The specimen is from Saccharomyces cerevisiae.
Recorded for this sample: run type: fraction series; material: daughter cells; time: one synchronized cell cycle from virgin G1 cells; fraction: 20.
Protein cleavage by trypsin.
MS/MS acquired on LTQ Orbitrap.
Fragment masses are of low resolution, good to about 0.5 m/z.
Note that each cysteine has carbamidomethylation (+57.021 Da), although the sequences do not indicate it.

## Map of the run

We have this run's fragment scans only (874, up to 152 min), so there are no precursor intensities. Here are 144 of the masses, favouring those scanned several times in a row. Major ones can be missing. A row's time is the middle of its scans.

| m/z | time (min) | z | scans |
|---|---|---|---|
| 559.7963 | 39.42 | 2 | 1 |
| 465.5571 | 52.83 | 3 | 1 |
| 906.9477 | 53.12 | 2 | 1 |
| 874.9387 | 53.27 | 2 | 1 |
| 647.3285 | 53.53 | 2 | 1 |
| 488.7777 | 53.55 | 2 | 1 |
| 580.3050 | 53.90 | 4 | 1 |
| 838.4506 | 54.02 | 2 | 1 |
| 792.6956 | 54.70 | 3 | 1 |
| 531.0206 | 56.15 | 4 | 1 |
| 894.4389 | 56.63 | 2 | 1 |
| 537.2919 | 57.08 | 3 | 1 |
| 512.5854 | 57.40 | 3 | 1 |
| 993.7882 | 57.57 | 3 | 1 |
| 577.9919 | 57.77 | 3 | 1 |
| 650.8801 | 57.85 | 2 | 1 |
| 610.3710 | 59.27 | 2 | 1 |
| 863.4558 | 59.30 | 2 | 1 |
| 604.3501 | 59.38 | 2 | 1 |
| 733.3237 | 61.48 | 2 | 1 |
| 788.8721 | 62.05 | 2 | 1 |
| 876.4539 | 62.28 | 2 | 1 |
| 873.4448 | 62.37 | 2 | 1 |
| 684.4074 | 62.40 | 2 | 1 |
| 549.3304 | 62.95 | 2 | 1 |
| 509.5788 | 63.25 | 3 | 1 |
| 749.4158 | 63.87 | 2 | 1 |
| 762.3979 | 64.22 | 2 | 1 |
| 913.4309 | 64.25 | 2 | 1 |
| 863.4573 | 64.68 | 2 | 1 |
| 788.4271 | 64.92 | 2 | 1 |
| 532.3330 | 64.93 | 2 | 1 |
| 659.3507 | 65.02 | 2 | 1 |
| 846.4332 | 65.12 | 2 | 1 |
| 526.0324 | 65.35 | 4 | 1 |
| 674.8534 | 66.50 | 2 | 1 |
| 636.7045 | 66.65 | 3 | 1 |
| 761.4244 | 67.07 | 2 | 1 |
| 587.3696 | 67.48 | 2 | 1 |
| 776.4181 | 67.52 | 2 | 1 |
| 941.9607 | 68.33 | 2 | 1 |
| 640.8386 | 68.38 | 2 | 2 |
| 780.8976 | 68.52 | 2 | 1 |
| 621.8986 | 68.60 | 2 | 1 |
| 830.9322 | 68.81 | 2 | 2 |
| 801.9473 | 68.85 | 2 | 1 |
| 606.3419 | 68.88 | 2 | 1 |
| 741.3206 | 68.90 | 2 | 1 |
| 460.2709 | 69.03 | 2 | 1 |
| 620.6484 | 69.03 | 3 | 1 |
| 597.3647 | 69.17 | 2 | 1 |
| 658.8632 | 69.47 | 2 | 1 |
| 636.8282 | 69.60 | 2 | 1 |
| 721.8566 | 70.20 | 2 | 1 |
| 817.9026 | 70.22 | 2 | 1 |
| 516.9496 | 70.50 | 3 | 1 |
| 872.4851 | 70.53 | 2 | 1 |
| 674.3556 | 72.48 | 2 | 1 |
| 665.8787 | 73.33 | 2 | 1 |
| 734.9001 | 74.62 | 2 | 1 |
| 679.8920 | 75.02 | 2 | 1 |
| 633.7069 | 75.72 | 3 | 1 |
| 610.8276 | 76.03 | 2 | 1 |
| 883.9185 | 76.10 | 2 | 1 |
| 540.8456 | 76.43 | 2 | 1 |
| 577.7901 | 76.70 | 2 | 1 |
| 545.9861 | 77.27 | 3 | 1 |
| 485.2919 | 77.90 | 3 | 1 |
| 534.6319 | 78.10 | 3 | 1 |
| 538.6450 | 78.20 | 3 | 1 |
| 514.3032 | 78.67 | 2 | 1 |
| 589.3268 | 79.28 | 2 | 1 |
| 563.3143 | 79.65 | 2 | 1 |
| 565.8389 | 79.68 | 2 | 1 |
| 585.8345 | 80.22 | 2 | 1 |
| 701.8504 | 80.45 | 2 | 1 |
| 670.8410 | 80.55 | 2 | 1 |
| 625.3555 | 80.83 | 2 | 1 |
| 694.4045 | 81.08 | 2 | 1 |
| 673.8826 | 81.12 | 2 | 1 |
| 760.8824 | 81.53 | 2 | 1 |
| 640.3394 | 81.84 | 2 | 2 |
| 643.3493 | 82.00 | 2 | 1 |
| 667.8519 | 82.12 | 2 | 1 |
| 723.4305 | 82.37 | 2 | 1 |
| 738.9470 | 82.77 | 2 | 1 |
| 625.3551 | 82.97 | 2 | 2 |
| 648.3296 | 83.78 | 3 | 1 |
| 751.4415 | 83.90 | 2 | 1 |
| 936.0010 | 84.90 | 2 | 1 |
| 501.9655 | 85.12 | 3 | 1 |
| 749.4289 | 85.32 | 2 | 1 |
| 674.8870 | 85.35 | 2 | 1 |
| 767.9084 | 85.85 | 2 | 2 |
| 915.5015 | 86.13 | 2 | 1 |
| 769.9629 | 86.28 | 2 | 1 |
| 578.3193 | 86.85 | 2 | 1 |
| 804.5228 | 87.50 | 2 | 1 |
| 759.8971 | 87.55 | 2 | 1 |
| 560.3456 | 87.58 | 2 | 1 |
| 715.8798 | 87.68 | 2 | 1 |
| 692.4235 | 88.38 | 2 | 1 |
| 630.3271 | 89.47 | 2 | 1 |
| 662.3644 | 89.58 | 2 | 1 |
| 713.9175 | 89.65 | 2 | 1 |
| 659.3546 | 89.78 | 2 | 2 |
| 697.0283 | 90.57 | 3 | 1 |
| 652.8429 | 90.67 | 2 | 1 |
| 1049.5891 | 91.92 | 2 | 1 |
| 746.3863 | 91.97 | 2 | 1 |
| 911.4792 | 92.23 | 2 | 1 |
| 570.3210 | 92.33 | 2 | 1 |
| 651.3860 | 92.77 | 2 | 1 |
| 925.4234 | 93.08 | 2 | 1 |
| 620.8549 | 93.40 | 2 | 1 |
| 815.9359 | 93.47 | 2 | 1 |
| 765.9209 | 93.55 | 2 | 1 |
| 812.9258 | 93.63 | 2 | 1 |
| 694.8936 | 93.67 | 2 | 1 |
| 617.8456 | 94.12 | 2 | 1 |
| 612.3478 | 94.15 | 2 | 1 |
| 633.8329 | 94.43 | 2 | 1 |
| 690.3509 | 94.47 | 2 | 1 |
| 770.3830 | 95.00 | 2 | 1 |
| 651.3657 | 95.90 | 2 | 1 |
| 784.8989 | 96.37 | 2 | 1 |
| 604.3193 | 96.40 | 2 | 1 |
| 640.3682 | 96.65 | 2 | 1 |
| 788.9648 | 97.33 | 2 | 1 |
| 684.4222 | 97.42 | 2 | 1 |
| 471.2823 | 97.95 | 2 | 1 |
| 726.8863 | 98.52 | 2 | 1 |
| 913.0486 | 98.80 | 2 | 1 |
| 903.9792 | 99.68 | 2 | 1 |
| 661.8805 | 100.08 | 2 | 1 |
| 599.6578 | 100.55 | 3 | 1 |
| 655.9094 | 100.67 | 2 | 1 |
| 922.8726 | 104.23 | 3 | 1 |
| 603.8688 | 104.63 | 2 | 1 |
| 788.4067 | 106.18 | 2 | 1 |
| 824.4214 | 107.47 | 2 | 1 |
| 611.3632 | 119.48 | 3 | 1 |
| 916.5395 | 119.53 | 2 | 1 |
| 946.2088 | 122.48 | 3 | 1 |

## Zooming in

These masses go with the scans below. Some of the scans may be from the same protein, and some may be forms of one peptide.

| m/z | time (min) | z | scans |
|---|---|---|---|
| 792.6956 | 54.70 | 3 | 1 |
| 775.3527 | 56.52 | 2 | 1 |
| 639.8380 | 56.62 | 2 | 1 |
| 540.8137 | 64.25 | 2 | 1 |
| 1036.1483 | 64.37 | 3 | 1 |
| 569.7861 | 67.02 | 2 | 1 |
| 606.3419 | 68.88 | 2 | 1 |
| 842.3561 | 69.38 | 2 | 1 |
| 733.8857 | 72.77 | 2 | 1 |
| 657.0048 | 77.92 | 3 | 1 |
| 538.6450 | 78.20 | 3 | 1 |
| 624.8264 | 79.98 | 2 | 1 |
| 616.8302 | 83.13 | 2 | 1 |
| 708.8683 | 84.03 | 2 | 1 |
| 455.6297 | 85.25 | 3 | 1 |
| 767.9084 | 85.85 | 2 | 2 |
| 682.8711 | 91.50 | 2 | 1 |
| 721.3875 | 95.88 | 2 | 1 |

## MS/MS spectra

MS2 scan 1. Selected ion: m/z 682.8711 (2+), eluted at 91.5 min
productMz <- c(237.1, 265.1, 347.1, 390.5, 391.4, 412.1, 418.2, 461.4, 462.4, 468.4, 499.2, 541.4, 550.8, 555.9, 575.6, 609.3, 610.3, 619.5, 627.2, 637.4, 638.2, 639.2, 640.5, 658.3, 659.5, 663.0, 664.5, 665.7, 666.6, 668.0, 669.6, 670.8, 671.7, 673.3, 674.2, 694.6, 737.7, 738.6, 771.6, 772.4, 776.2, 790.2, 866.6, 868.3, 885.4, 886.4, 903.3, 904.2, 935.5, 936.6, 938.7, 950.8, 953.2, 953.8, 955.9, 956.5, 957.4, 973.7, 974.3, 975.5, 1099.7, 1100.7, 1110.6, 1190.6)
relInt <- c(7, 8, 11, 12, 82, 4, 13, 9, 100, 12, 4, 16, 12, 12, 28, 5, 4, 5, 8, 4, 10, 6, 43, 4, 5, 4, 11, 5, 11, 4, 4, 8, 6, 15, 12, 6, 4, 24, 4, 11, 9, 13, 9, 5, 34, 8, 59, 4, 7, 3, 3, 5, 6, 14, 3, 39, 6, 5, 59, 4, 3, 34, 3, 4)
Candidates:
1) TYFSQYIAPLR(+6) [99%]
Protein: Eukaryotic translation initiation factor 3 subunit A (RPG1, P38249)
Peak annotations:
237.1 → a2
265.1 → b2
391.4 → y3
412.1 → b3
462.4 → y4
468.4 → y8-H2O²⁺
499.2 → b4
550.8 → y9²⁺
575.6 → y5
609.3 → b5-H2O
627.2 → b5
738.6 → y6
772.4 → b6-H2O
790.2 → b6
866.6 → y7
903.3 → b7
904.2 → b7 isotope
935.5 → y8-H2O
953.8 → y8
956.5 → b8-H2O
974.3 → b8
1100.7 → y9

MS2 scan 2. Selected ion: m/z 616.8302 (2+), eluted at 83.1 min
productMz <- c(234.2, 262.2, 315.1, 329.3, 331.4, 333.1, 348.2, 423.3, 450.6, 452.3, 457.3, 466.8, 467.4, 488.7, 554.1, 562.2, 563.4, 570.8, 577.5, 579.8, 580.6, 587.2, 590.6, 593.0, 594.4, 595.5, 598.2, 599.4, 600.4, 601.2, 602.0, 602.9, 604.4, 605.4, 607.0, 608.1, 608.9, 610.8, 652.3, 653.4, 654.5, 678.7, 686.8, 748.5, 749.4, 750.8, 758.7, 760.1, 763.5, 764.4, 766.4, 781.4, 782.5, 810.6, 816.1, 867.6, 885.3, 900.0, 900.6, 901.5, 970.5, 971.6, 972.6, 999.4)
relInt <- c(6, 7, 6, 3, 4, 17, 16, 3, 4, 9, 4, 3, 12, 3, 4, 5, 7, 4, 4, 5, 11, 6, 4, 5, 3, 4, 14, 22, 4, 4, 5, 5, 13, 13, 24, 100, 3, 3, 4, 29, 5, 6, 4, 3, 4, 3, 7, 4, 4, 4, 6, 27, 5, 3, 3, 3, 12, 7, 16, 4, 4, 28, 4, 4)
Candidates:
1) HLLSKMASSMK [35%]
Protein: Structural maintenance of chromosomes protein 5 (SMC5, Q08204), if the peptide is right
Peak annotations:
348.2 → y3-NH3
423.3 → a4
452.3 → y4
608.1 → precursor-H2O²⁺
763.5 → b7-H2O
781.4 → b7

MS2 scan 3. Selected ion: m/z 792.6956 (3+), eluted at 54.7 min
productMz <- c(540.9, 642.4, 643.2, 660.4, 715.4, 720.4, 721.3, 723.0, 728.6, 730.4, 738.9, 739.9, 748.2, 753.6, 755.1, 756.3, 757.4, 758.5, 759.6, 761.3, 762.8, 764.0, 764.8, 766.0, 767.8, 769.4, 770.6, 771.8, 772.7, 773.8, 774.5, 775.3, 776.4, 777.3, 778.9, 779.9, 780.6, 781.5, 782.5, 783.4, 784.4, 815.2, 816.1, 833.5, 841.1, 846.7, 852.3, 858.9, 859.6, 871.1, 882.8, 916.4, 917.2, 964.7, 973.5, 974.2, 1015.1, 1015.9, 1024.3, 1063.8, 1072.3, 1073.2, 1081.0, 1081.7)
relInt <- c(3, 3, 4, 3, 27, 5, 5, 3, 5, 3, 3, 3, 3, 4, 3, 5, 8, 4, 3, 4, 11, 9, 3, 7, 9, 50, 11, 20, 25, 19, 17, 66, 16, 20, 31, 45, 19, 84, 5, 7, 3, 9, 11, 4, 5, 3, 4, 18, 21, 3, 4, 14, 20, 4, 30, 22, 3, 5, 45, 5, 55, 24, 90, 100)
Candidates:
1) SQNTNDSSSNNFTNAATYSKPK [90%]
Protein: Protein PSP1 (PSP1, P50896)
Peak annotations:
660.4 → b6
771.8 → y14²⁺
815.2 → y15²⁺
858.9 → y16²⁺
916.4 → y17²⁺
973.5 → y18²⁺
1024.3 → y19²⁺
1081.0 → y20²⁺

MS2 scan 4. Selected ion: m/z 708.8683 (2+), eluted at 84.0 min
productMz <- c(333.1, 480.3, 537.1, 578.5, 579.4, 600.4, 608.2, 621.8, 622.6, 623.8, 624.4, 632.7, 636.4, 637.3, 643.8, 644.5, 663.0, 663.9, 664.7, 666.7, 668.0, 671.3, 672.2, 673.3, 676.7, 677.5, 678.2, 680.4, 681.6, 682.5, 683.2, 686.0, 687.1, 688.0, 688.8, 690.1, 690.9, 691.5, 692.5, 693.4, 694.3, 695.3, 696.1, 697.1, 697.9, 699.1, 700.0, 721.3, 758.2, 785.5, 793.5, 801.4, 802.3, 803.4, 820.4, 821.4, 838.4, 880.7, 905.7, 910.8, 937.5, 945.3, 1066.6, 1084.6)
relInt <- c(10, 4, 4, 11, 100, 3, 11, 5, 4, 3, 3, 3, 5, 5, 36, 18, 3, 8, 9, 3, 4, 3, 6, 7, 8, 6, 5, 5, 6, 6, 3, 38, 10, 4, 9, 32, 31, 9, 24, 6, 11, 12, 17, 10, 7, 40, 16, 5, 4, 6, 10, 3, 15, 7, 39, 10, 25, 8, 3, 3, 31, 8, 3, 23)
Candidates:
1) NSMFGSTIPSTLR(+6) [99%]
Protein: Anaphase-promoting complex subunit CDC16 (CDC16, P09798)
Peak annotations:
333.1 → b3
480.3 → b4
537.1 → b5
579.4 → y5
692.5 → y6
693.4 → y6 isotope
793.5 → y7
820.4 → b8-H2O
838.4 → b8
937.5 → y9
1066.6 → y10-H2O
1084.6 → y10

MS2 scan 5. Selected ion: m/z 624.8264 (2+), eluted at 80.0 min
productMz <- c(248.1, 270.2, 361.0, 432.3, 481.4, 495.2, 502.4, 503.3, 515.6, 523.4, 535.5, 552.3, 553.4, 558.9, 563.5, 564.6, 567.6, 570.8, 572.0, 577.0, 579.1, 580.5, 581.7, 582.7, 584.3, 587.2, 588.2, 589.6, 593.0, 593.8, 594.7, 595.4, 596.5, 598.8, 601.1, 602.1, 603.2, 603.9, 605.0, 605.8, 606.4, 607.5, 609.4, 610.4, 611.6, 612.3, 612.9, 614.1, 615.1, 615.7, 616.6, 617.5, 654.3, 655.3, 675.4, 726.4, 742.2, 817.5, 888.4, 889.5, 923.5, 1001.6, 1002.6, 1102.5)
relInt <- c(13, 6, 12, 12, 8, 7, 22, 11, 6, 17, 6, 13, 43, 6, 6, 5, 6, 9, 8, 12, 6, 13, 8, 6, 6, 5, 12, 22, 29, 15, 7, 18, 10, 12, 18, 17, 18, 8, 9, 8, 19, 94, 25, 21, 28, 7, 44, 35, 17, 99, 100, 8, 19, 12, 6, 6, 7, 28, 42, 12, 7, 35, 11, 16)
Candidates:
1) SCIAYMGTLVK(+6) [99%]
Protein: Calcium-transporting ATPase 1 (PMR1, P13586)
Peak annotations:
248.1 → b2
361.0 → b3
432.3 → b4
523.4 → y5
595.4 → b5
615.7 → precursor-H2O²⁺
654.3 → y6
726.4 → b6
817.5 → y7
888.4 → y8
889.5 → y8 isotope
1001.6 → y9
1002.6 → y9 isotope

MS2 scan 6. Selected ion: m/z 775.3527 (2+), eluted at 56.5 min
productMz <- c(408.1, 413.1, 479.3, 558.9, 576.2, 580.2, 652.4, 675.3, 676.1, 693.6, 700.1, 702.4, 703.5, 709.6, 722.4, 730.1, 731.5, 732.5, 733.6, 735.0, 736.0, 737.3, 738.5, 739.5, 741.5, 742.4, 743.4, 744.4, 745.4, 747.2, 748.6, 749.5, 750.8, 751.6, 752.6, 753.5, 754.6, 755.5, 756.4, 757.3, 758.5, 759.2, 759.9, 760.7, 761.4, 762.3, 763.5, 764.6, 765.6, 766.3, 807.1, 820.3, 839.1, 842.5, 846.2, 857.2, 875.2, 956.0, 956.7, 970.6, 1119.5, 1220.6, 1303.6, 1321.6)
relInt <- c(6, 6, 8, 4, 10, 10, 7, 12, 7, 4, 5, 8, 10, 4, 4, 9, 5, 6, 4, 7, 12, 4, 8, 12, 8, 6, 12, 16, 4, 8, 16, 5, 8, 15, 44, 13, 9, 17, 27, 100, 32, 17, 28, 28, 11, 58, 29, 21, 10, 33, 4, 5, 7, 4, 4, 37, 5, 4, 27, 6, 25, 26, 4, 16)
Candidates:
1) NNTTYVNYTATCK [99%]
Protein: E3 ubiquitin-protein ligase TOM1 (TOM1, Q03280)
Peak annotations:
408.1 → y3
413.1 → b4-H2O
479.3 → y4
576.2 → b5-H2O
580.2 → y5
675.3 → b6-H2O
743.4 → y6
766.3 → precursor-H2O²⁺
857.2 → y7
1119.5 → y9
1220.6 → y10
1303.6 → y11-H2O
1321.6 → y11

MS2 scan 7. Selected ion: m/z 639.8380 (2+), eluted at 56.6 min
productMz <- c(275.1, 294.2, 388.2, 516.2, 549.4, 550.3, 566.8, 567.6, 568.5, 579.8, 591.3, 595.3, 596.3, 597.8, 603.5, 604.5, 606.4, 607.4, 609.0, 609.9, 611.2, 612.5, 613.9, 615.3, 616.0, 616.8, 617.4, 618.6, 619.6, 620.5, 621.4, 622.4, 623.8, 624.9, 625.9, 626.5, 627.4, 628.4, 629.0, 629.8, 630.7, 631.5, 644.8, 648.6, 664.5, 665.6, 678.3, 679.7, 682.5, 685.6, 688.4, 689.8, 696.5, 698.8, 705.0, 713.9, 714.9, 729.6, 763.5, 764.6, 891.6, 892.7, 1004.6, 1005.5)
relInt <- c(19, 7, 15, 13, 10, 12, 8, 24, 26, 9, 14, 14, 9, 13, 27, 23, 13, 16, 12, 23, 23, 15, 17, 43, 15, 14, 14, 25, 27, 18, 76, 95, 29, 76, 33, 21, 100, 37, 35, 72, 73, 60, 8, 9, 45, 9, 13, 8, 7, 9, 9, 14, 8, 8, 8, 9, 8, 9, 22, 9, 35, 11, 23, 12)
Candidates:
1) NCIQVNQQLR(+6) [99%]
Protein: YAP1-binding protein 1 (YBP1, P38315)
Peak annotations:
275.1 → b2
294.2 → y2
388.2 → b3
516.2 → b4
550.3 → y4
615.3 → b5
630.7 → precursor-H2O²⁺
664.5 → y5
665.6 → y5 isotope
763.5 → y6
764.6 → y6 isotope
891.6 → y7
892.7 → y7 isotope
1004.6 → y8
1005.5 → y8 isotope

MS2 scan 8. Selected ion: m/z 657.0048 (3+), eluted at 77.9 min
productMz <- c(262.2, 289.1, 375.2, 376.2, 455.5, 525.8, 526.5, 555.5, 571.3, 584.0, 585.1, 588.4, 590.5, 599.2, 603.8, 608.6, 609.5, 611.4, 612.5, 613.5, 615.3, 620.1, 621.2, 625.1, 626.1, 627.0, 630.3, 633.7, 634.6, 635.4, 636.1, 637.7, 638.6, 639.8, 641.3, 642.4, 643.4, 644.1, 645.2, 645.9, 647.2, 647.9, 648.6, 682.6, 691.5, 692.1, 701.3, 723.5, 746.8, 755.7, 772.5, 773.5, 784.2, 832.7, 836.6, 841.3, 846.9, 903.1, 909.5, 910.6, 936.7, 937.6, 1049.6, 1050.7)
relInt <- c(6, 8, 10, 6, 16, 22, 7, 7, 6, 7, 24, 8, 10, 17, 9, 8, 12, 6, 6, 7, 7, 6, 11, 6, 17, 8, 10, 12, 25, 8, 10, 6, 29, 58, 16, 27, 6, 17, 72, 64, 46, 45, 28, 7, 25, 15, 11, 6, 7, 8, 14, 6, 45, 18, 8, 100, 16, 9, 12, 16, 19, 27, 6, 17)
Candidates:
1) CQNGQANSTVHAITNIIK [99%]
Protein: Mitochondrial carnitine carrier (CRC1, Q12289)
Peak annotations:
289.1 → b2
375.2 → a3
455.5 → y8²⁺ or y13-H2O³⁺
599.2 → b11²⁺ or y11²⁺
603.8 → y17³⁺
634.6 → b12²⁺
641.3 → b6-H2O
691.5 → b13²⁺ or y13²⁺
701.3 → y6
755.7 → y14²⁺
772.5 → y7
784.2 → y15²⁺
841.3 → y16²⁺
903.1 → b17-H2O²⁺
909.5 → y8

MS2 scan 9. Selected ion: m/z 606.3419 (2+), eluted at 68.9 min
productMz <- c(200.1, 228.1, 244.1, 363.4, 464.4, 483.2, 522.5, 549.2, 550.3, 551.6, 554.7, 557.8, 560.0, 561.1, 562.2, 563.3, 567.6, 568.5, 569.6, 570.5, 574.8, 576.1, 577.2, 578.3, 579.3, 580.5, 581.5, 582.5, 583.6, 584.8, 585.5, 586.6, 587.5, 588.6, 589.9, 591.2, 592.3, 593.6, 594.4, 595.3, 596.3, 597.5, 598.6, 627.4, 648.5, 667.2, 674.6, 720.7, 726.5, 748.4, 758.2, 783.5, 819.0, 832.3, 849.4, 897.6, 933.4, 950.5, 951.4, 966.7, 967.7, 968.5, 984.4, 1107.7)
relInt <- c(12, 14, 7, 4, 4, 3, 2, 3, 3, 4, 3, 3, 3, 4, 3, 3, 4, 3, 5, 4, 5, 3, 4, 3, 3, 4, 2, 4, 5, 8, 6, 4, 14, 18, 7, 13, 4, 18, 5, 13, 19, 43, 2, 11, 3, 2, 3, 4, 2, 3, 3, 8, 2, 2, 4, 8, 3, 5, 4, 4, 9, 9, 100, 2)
Candidates: unknown

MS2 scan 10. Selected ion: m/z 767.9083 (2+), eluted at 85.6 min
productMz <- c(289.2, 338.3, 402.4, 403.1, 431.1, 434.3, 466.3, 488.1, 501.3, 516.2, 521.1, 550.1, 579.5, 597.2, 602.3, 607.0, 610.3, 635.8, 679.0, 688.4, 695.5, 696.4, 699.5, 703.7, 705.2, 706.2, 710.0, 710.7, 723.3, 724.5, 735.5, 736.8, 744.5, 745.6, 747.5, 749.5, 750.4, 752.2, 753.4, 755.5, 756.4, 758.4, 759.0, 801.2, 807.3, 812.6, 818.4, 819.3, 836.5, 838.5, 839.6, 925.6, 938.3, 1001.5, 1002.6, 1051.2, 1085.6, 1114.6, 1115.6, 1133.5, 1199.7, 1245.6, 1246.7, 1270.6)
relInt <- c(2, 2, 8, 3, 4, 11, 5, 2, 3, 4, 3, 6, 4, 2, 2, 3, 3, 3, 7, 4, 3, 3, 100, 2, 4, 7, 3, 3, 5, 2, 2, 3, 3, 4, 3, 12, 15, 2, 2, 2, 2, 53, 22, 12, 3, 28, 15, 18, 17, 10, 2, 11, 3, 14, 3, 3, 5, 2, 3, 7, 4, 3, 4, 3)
Candidates:
1) TYANCIIPTVINR [99%]
Protein: E3 ubiquitin-protein ligase TOM1 (TOM1, Q03280)
Peak annotations:
289.2 → y2
402.4 → y3
501.3 → y4
602.3 → y5
610.3 → b5
635.8 → y11²⁺
699.5 → y6
706.2 → b6-NH3
723.3 → b6
759.0 → precursor-H2O²⁺
812.6 → y7
818.4 → b7-H2O
819.3 → b7-NH3
836.5 → b7
925.6 → y8
1085.6 → y9
1115.6 → b10-H2O
1133.5 → b10
1199.7 → y10
1246.7 → b11

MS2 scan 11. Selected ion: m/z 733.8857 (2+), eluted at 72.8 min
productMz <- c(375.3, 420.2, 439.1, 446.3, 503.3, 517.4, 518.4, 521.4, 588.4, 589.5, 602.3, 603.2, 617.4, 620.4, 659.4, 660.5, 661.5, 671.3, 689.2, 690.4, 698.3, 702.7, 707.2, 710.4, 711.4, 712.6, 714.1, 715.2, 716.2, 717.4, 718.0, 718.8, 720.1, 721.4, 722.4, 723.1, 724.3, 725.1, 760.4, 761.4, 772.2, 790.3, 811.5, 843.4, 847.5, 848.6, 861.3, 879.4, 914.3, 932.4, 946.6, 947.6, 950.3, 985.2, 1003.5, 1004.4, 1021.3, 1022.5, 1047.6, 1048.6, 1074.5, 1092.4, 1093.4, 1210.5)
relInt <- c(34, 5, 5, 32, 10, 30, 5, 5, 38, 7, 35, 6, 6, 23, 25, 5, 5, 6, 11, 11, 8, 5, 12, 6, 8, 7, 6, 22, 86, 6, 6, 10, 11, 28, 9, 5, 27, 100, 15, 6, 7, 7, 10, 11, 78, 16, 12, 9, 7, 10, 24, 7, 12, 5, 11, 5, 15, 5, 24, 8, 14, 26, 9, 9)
Candidates:
1) AGGAYTVSTAAAATVR [99%]
Protein: Large ribosomal subunit protein eL43A (RPL43A, P0CX25)
Peak annotations:
375.3 → y3
420.2 → b5
446.3 → y4
503.3 → b6-H2O
517.4 → y5
518.4 → y5 isotope
521.4 → b6
588.4 → y6
589.5 → y6 isotope
602.3 → b7-H2O
603.2 → b7-H2O isotope
620.4 → b7
659.4 → y7
660.5 → y7 isotope
707.2 → b8
725.1 → precursor-H2O²⁺
760.4 → y8
761.4 → y8 isotope
790.3 → b9-H2O
847.5 → y9
848.6 → y9 isotope
861.3 → b10-H2O
879.4 → b10
932.4 → b11-H2O
946.6 → y10
947.6 → y10 isotope
950.3 → b11
1003.5 → b12-H2O
1004.4 → b12-H2O isotope
1021.3 → b12
1022.5 → b12 isotope
1047.6 → y11
1048.6 → y11 isotope
1074.5 → b13-H2O
1092.4 → b13
1093.4 → b13 isotope
1210.5 → y12

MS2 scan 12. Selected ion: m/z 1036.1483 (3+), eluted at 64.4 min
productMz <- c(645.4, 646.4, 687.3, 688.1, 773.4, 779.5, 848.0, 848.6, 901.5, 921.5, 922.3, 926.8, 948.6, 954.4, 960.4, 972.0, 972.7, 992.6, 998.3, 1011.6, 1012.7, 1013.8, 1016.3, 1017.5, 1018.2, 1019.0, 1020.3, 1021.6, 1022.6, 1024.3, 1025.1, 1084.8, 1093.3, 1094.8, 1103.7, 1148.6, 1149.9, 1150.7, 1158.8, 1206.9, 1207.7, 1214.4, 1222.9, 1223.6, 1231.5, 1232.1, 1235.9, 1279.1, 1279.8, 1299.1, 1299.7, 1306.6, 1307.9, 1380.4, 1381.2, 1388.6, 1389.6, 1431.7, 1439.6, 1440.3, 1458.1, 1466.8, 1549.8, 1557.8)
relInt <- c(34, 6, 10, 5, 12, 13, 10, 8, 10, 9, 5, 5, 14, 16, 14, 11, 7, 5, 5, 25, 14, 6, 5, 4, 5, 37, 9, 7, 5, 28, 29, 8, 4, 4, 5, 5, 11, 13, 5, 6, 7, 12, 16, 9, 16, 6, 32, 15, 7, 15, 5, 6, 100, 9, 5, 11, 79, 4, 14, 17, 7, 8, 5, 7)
Candidates:
1) NNTYGSGNNQNTFHPSPQLQQQPQNMR(+6) [99%]
Protein: Protein SKG3 (SKG3, Q06315)
Peak annotations:
687.3 → y11²⁺
779.5 → y6 or y13²⁺
848.0 → y14²⁺
921.5 → y15²⁺
960.4 → y25³⁺
972.0 → y16²⁺
1093.3 → y18²⁺
1148.6 → y9
1149.9 → y19²⁺
1235.9 → y21²⁺
1279.1 → y22²⁺
1307.9 → y23²⁺
1389.6 → y24²⁺
1439.6 → y25²⁺
1549.8 → b14
1557.8 → y13

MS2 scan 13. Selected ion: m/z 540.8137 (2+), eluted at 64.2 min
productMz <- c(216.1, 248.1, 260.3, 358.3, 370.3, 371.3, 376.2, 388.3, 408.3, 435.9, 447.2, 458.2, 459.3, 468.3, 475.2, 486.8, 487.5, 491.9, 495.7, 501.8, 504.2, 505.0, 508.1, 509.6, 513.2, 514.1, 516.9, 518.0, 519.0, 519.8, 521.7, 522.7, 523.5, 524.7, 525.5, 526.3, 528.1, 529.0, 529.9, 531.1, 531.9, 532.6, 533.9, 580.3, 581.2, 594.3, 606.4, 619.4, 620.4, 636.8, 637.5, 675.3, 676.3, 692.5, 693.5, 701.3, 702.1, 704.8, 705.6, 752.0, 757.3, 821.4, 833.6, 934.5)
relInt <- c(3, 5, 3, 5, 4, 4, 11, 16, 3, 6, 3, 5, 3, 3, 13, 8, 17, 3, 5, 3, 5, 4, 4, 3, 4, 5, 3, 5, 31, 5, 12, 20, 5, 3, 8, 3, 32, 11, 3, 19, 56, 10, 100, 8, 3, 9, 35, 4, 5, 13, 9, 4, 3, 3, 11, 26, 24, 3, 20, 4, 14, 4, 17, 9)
Candidates: none found

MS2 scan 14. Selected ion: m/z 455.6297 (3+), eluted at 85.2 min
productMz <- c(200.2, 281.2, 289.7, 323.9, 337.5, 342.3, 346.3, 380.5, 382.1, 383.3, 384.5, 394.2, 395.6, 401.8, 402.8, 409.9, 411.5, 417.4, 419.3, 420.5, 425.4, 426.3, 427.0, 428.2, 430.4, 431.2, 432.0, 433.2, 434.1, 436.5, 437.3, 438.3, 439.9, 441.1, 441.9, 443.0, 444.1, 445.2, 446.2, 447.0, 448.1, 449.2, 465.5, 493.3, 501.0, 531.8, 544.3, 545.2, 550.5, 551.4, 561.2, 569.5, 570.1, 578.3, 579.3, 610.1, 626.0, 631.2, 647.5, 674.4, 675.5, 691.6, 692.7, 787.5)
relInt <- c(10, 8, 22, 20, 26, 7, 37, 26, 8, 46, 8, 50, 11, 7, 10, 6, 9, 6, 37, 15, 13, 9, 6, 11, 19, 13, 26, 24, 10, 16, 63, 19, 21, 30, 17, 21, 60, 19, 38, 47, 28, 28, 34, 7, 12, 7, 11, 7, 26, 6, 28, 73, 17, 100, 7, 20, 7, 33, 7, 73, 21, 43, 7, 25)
Candidates:
1) NIHPVIIIQALK(+6) [99%]
Protein: T-complex protein 1 subunit gamma (CCT3, P39077)
Peak annotations:
200.2 → a2
281.2 → b5²⁺
289.7 → y5²⁺
346.3 → y6²⁺
394.2 → b7²⁺
402.8 → y7²⁺
465.5 → y4
501.0 → y9²⁺
544.3 → b5-NH3
550.5 → b10²⁺
561.2 → b5
569.5 → y10²⁺
578.3 → y5
579.3 → y5 isotope
626.0 → y11²⁺
674.4 → b6
675.5 → b6 isotope
691.6 → y6
692.7 → y6 isotope
787.5 → b7

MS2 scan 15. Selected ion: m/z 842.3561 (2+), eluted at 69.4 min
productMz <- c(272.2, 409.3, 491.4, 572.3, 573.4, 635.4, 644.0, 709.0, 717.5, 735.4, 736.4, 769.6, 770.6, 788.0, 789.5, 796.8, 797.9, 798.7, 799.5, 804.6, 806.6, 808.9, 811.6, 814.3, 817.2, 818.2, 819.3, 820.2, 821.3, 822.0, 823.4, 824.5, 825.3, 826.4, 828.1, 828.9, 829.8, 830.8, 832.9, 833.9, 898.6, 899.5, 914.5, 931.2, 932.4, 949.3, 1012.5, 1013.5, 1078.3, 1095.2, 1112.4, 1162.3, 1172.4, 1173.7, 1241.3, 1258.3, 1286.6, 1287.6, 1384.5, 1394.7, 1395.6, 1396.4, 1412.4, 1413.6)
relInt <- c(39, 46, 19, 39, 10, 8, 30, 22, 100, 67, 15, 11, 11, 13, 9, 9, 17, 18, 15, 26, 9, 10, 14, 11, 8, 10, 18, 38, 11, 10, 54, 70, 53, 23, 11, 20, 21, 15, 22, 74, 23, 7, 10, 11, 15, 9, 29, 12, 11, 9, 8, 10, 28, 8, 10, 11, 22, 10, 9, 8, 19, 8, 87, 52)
Candidates:
1) SYFNCNYYYHPR [99%]
Protein: Protein arginine N-methyltransferase 2 (RMT2, Q03305)
Peak annotations:
272.2 → y2
409.3 → y3
572.3 → y4
573.4 → y4 isotope
644.0 → y9²⁺
717.5 → y10²⁺
735.4 → y5
736.4 → y5 isotope
898.6 → y6
899.5 → y6 isotope
932.4 → b7-NH3
949.3 → b7
1012.5 → y7
1013.5 → y7 isotope
1112.4 → b8
1172.4 → y8
1286.6 → y9
1287.6 → y9 isotope
1394.7 → b10-H2O
1395.6 → b10-NH3
1396.4 → b10-NH3 isotope

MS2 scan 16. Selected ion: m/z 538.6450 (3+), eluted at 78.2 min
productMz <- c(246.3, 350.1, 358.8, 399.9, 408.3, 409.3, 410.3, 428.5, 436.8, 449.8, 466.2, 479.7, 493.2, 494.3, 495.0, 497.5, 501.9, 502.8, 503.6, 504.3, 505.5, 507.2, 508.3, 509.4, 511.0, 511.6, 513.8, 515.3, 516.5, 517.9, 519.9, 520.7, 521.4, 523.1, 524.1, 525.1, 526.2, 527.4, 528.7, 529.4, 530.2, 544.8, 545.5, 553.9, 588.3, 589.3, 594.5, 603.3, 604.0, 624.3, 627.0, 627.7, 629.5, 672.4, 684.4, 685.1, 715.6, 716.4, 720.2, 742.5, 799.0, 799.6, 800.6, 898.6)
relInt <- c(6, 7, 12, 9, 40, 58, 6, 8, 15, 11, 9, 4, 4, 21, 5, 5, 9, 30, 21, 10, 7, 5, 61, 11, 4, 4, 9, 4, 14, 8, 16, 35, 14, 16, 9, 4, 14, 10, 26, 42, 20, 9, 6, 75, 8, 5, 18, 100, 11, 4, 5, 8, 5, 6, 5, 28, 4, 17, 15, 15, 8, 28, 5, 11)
Candidates:
1) NR(+6)PTLQVGDLVYAR(+6) [50%]
Protein: Exosome complex component RRP40 (RRP40, Q08285), if the peptide is right
Peak annotations:
358.8 → b6²⁺
408.3 → b7²⁺
436.8 → b8²⁺
449.8 → y8²⁺
494.3 → b9²⁺
513.8 → y9²⁺
716.4 → b6
742.5 → y6
799.6 → y7
800.6 → y7 isotope
898.6 → y8

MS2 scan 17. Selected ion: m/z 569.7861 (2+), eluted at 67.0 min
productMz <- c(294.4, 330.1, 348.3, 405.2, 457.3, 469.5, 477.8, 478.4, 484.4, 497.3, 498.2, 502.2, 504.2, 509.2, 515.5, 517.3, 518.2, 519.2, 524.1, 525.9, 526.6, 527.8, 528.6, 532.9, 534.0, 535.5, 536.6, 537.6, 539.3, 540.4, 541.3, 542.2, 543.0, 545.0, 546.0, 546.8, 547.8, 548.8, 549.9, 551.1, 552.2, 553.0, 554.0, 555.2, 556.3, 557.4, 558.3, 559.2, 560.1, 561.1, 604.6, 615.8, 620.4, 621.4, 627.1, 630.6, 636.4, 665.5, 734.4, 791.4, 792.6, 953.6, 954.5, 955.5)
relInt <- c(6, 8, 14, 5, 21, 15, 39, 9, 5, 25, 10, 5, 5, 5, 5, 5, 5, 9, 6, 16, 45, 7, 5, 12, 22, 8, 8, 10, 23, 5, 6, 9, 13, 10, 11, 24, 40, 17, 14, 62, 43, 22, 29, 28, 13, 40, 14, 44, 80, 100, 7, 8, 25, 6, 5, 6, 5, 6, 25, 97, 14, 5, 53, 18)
Candidates:
1) SPYGNYYLR(+6) [99%]
Protein: Ribonuclease T2-like (RNY1, Q02933)
Peak annotations:
330.1 → b3-H2O
348.3 → b3
405.2 → b4
457.3 → y3
477.8 → y7²⁺
502.2 → b5-NH3
519.2 → b5
526.6 → y8²⁺
561.1 → precursor-H2O²⁺
620.4 → y4
621.4 → y4 isotope
734.4 → y5
791.4 → y6
792.6 → y6 isotope
954.5 → y7
955.5 → y7 isotope

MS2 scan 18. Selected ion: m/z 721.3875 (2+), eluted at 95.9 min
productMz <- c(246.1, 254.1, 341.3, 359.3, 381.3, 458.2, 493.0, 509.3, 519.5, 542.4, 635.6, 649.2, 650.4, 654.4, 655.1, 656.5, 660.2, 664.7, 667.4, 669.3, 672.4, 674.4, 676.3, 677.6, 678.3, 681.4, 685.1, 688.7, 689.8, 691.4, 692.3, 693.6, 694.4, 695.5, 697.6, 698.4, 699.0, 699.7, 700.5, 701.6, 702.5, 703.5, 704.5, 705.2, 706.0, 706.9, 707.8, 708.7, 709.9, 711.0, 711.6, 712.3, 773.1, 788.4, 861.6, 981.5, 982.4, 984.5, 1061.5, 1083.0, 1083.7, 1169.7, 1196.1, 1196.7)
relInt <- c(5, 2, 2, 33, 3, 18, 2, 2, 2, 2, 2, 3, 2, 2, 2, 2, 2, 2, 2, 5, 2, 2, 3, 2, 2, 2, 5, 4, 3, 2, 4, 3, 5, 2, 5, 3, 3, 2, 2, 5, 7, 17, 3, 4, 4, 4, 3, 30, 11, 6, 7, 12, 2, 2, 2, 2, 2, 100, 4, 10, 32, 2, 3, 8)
Candidates:
1) NMIVPVLCGASFK(+6) [98%]
Protein: Ribosome-releasing factor 2, mitochondrial (MEF2, P39677)
Peak annotations:
246.1 → b2
359.3 → b3
458.2 → b4 or y4
712.3 → precursor-H2O²⁺
788.4 → y7
984.5 → y9 or b9
1083.7 → y10
1196.7 → y11

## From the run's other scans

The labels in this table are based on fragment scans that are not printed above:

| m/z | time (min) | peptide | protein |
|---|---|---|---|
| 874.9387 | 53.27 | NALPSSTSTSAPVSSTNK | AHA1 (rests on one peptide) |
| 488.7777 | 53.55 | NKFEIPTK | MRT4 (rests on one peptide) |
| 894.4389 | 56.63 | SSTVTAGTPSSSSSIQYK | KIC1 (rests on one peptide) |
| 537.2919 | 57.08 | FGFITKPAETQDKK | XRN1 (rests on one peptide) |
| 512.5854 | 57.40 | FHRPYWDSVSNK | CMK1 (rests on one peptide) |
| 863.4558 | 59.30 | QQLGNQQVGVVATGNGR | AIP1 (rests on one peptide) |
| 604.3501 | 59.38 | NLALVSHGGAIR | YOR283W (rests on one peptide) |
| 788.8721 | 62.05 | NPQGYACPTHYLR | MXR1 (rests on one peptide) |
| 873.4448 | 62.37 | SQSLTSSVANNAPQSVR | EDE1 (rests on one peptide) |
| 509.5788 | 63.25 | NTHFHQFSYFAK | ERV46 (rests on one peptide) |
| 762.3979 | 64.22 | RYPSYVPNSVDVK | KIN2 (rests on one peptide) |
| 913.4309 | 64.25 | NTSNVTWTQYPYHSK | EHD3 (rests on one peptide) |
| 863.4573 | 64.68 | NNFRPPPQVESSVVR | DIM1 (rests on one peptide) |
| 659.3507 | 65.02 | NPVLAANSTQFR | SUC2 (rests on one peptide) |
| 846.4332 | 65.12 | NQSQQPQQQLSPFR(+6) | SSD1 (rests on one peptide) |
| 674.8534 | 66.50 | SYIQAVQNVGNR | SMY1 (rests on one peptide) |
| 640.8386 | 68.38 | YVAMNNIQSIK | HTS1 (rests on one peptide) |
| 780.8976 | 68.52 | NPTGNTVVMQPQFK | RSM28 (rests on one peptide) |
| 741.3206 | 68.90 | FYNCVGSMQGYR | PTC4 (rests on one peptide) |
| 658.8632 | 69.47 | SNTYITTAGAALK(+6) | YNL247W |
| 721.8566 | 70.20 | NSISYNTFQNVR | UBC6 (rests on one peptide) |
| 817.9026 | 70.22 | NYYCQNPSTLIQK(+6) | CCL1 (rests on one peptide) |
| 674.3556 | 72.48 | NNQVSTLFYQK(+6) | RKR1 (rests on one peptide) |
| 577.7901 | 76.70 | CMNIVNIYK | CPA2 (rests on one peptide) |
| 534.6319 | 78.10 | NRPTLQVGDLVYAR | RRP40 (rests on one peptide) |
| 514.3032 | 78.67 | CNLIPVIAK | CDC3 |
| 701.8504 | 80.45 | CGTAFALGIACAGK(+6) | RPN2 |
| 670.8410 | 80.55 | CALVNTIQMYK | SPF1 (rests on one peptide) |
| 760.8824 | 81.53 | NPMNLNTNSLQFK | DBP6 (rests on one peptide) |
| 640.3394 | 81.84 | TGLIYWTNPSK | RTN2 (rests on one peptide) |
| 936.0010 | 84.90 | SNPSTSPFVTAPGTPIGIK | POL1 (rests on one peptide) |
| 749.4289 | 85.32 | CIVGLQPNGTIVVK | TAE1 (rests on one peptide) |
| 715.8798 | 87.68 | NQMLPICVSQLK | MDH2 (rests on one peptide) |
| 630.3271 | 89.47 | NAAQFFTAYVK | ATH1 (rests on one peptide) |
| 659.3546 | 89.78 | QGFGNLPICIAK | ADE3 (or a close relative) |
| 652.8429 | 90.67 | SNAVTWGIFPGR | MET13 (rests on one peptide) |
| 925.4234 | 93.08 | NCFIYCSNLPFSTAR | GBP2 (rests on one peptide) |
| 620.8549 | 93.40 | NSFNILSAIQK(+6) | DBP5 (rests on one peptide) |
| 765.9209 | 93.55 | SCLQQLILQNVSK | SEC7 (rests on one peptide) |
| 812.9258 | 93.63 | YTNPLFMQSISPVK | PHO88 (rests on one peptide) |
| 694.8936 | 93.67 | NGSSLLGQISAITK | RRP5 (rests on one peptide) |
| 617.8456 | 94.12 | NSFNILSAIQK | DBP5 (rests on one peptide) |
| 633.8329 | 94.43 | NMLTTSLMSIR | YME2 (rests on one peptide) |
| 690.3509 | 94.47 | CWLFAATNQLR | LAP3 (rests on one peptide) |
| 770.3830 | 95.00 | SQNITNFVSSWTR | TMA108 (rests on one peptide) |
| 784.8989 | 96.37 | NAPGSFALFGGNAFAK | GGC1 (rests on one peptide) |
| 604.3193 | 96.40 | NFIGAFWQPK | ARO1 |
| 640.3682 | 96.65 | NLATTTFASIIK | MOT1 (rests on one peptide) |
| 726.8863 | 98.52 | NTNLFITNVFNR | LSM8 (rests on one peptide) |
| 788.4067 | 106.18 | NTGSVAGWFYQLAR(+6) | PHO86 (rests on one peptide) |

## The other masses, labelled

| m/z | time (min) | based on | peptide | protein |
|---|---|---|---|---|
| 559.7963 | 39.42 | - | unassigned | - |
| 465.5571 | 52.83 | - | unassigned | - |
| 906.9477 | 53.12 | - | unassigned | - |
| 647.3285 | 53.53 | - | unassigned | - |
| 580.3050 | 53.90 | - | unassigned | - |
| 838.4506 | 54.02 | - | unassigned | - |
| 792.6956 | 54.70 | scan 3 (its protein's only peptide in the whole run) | SQNTNDSSSNNFTNAATYSKPK | PSP1 (rests on one peptide) |
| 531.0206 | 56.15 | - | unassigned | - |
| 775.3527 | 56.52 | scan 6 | NNTTYVNYTATCK | TOM1 |
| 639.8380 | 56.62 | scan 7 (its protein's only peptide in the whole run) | NCIQVNQQLR(+6) | YBP1 (rests on one peptide) |
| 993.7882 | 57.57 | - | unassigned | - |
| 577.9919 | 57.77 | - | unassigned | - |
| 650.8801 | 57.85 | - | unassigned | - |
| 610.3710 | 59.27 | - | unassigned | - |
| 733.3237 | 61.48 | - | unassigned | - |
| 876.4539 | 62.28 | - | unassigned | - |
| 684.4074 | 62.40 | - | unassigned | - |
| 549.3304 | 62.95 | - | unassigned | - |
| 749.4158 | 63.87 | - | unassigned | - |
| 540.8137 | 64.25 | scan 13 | unassigned | - |
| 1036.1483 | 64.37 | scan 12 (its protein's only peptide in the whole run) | NNTYGSGNNQNTFHPSPQLQQQPQNMR(+6) | SKG3 (rests on one peptide) |
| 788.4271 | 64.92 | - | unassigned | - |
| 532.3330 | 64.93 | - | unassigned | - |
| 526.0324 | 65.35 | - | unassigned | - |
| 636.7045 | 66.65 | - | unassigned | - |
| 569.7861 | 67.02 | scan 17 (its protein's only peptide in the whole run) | SPYGNYYLR(+6) | RNY1 (rests on one peptide) |
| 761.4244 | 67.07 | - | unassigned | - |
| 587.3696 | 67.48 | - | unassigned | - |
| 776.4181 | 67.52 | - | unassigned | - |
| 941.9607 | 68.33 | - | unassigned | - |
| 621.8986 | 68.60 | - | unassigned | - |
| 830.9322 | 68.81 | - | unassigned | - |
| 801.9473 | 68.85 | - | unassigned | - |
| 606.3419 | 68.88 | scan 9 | unassigned | - |
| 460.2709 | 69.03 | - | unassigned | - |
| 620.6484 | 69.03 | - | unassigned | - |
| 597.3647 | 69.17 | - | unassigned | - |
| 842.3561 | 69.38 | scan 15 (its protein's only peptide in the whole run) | SYFNCNYYYHPR | RMT2 (rests on one peptide) |
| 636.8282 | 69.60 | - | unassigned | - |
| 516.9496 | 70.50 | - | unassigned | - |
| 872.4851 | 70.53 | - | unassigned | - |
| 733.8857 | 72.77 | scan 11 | AGGAYTVSTAAAATVR | RPL43A |
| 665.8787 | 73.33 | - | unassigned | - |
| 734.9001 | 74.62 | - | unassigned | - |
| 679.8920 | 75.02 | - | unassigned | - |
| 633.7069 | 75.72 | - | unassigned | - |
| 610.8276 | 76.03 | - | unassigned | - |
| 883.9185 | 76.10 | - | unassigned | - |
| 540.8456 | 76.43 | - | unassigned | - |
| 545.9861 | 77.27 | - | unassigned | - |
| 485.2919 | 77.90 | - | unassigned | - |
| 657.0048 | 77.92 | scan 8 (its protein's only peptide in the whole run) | CQNGQANSTVHAITNIIK | CRC1 (rests on one peptide) |
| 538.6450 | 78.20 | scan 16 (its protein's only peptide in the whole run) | NR(+6)PTLQVGDLVYAR(+6) (uncertain) | RRP40, if the peptide is right (rests on one peptide) |
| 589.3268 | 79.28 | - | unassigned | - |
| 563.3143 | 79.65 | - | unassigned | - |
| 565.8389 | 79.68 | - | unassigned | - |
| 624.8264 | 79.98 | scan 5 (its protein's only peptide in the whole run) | SCIAYMGTLVK(+6) | PMR1 (rests on one peptide) |
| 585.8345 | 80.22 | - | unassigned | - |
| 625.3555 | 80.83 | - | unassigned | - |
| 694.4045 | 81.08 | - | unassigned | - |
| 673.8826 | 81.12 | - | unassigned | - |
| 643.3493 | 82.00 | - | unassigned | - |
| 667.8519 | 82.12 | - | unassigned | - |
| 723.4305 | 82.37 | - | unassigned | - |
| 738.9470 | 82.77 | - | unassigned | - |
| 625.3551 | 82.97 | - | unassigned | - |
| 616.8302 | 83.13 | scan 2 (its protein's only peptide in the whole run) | HLLSKMASSMK (only a guess) | SMC5, if the peptide is right (rests on one peptide) |
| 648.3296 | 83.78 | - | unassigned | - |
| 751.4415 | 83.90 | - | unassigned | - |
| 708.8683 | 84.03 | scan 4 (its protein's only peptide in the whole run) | NSMFGSTIPSTLR(+6) | CDC16 (rests on one peptide) |
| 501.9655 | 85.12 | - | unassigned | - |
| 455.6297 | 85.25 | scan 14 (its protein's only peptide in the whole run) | NIHPVIIIQALK(+6) | CCT3 (rests on one peptide) |
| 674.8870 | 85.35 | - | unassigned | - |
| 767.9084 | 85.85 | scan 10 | TYANCIIPTVINR | TOM1 |
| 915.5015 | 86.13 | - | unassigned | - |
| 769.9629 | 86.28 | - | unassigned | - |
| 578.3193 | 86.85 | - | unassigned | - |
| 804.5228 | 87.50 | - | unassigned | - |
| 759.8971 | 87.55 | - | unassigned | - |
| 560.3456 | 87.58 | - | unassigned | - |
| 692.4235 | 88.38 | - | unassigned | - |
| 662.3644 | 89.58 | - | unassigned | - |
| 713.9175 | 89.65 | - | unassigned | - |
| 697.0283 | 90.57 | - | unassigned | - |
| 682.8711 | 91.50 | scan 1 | TYFSQYIAPLR(+6) | RPG1 |
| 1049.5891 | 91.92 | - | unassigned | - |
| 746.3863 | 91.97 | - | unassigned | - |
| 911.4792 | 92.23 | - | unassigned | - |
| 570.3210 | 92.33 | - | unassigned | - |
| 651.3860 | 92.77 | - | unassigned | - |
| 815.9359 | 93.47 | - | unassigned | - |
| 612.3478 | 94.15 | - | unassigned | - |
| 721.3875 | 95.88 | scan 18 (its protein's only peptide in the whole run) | NMIVPVLCGASFK(+6) | MEF2 (rests on one peptide) |
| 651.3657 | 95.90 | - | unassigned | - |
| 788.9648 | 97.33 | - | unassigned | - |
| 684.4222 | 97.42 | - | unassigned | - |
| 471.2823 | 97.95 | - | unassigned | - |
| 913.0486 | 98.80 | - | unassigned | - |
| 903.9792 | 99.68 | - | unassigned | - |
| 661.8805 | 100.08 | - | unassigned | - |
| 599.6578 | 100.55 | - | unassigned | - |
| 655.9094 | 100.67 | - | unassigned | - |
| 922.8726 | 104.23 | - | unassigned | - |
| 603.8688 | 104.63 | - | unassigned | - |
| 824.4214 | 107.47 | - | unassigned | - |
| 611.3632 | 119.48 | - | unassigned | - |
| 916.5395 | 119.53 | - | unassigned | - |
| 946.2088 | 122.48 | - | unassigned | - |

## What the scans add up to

- Scans 6 and 10: 2 peptides of E3 ubiquitin-protein ligase TOM1 (TOM1, Q03280). These scans cover residues 2243-2255 and 3158-3170 of its 3268 residues.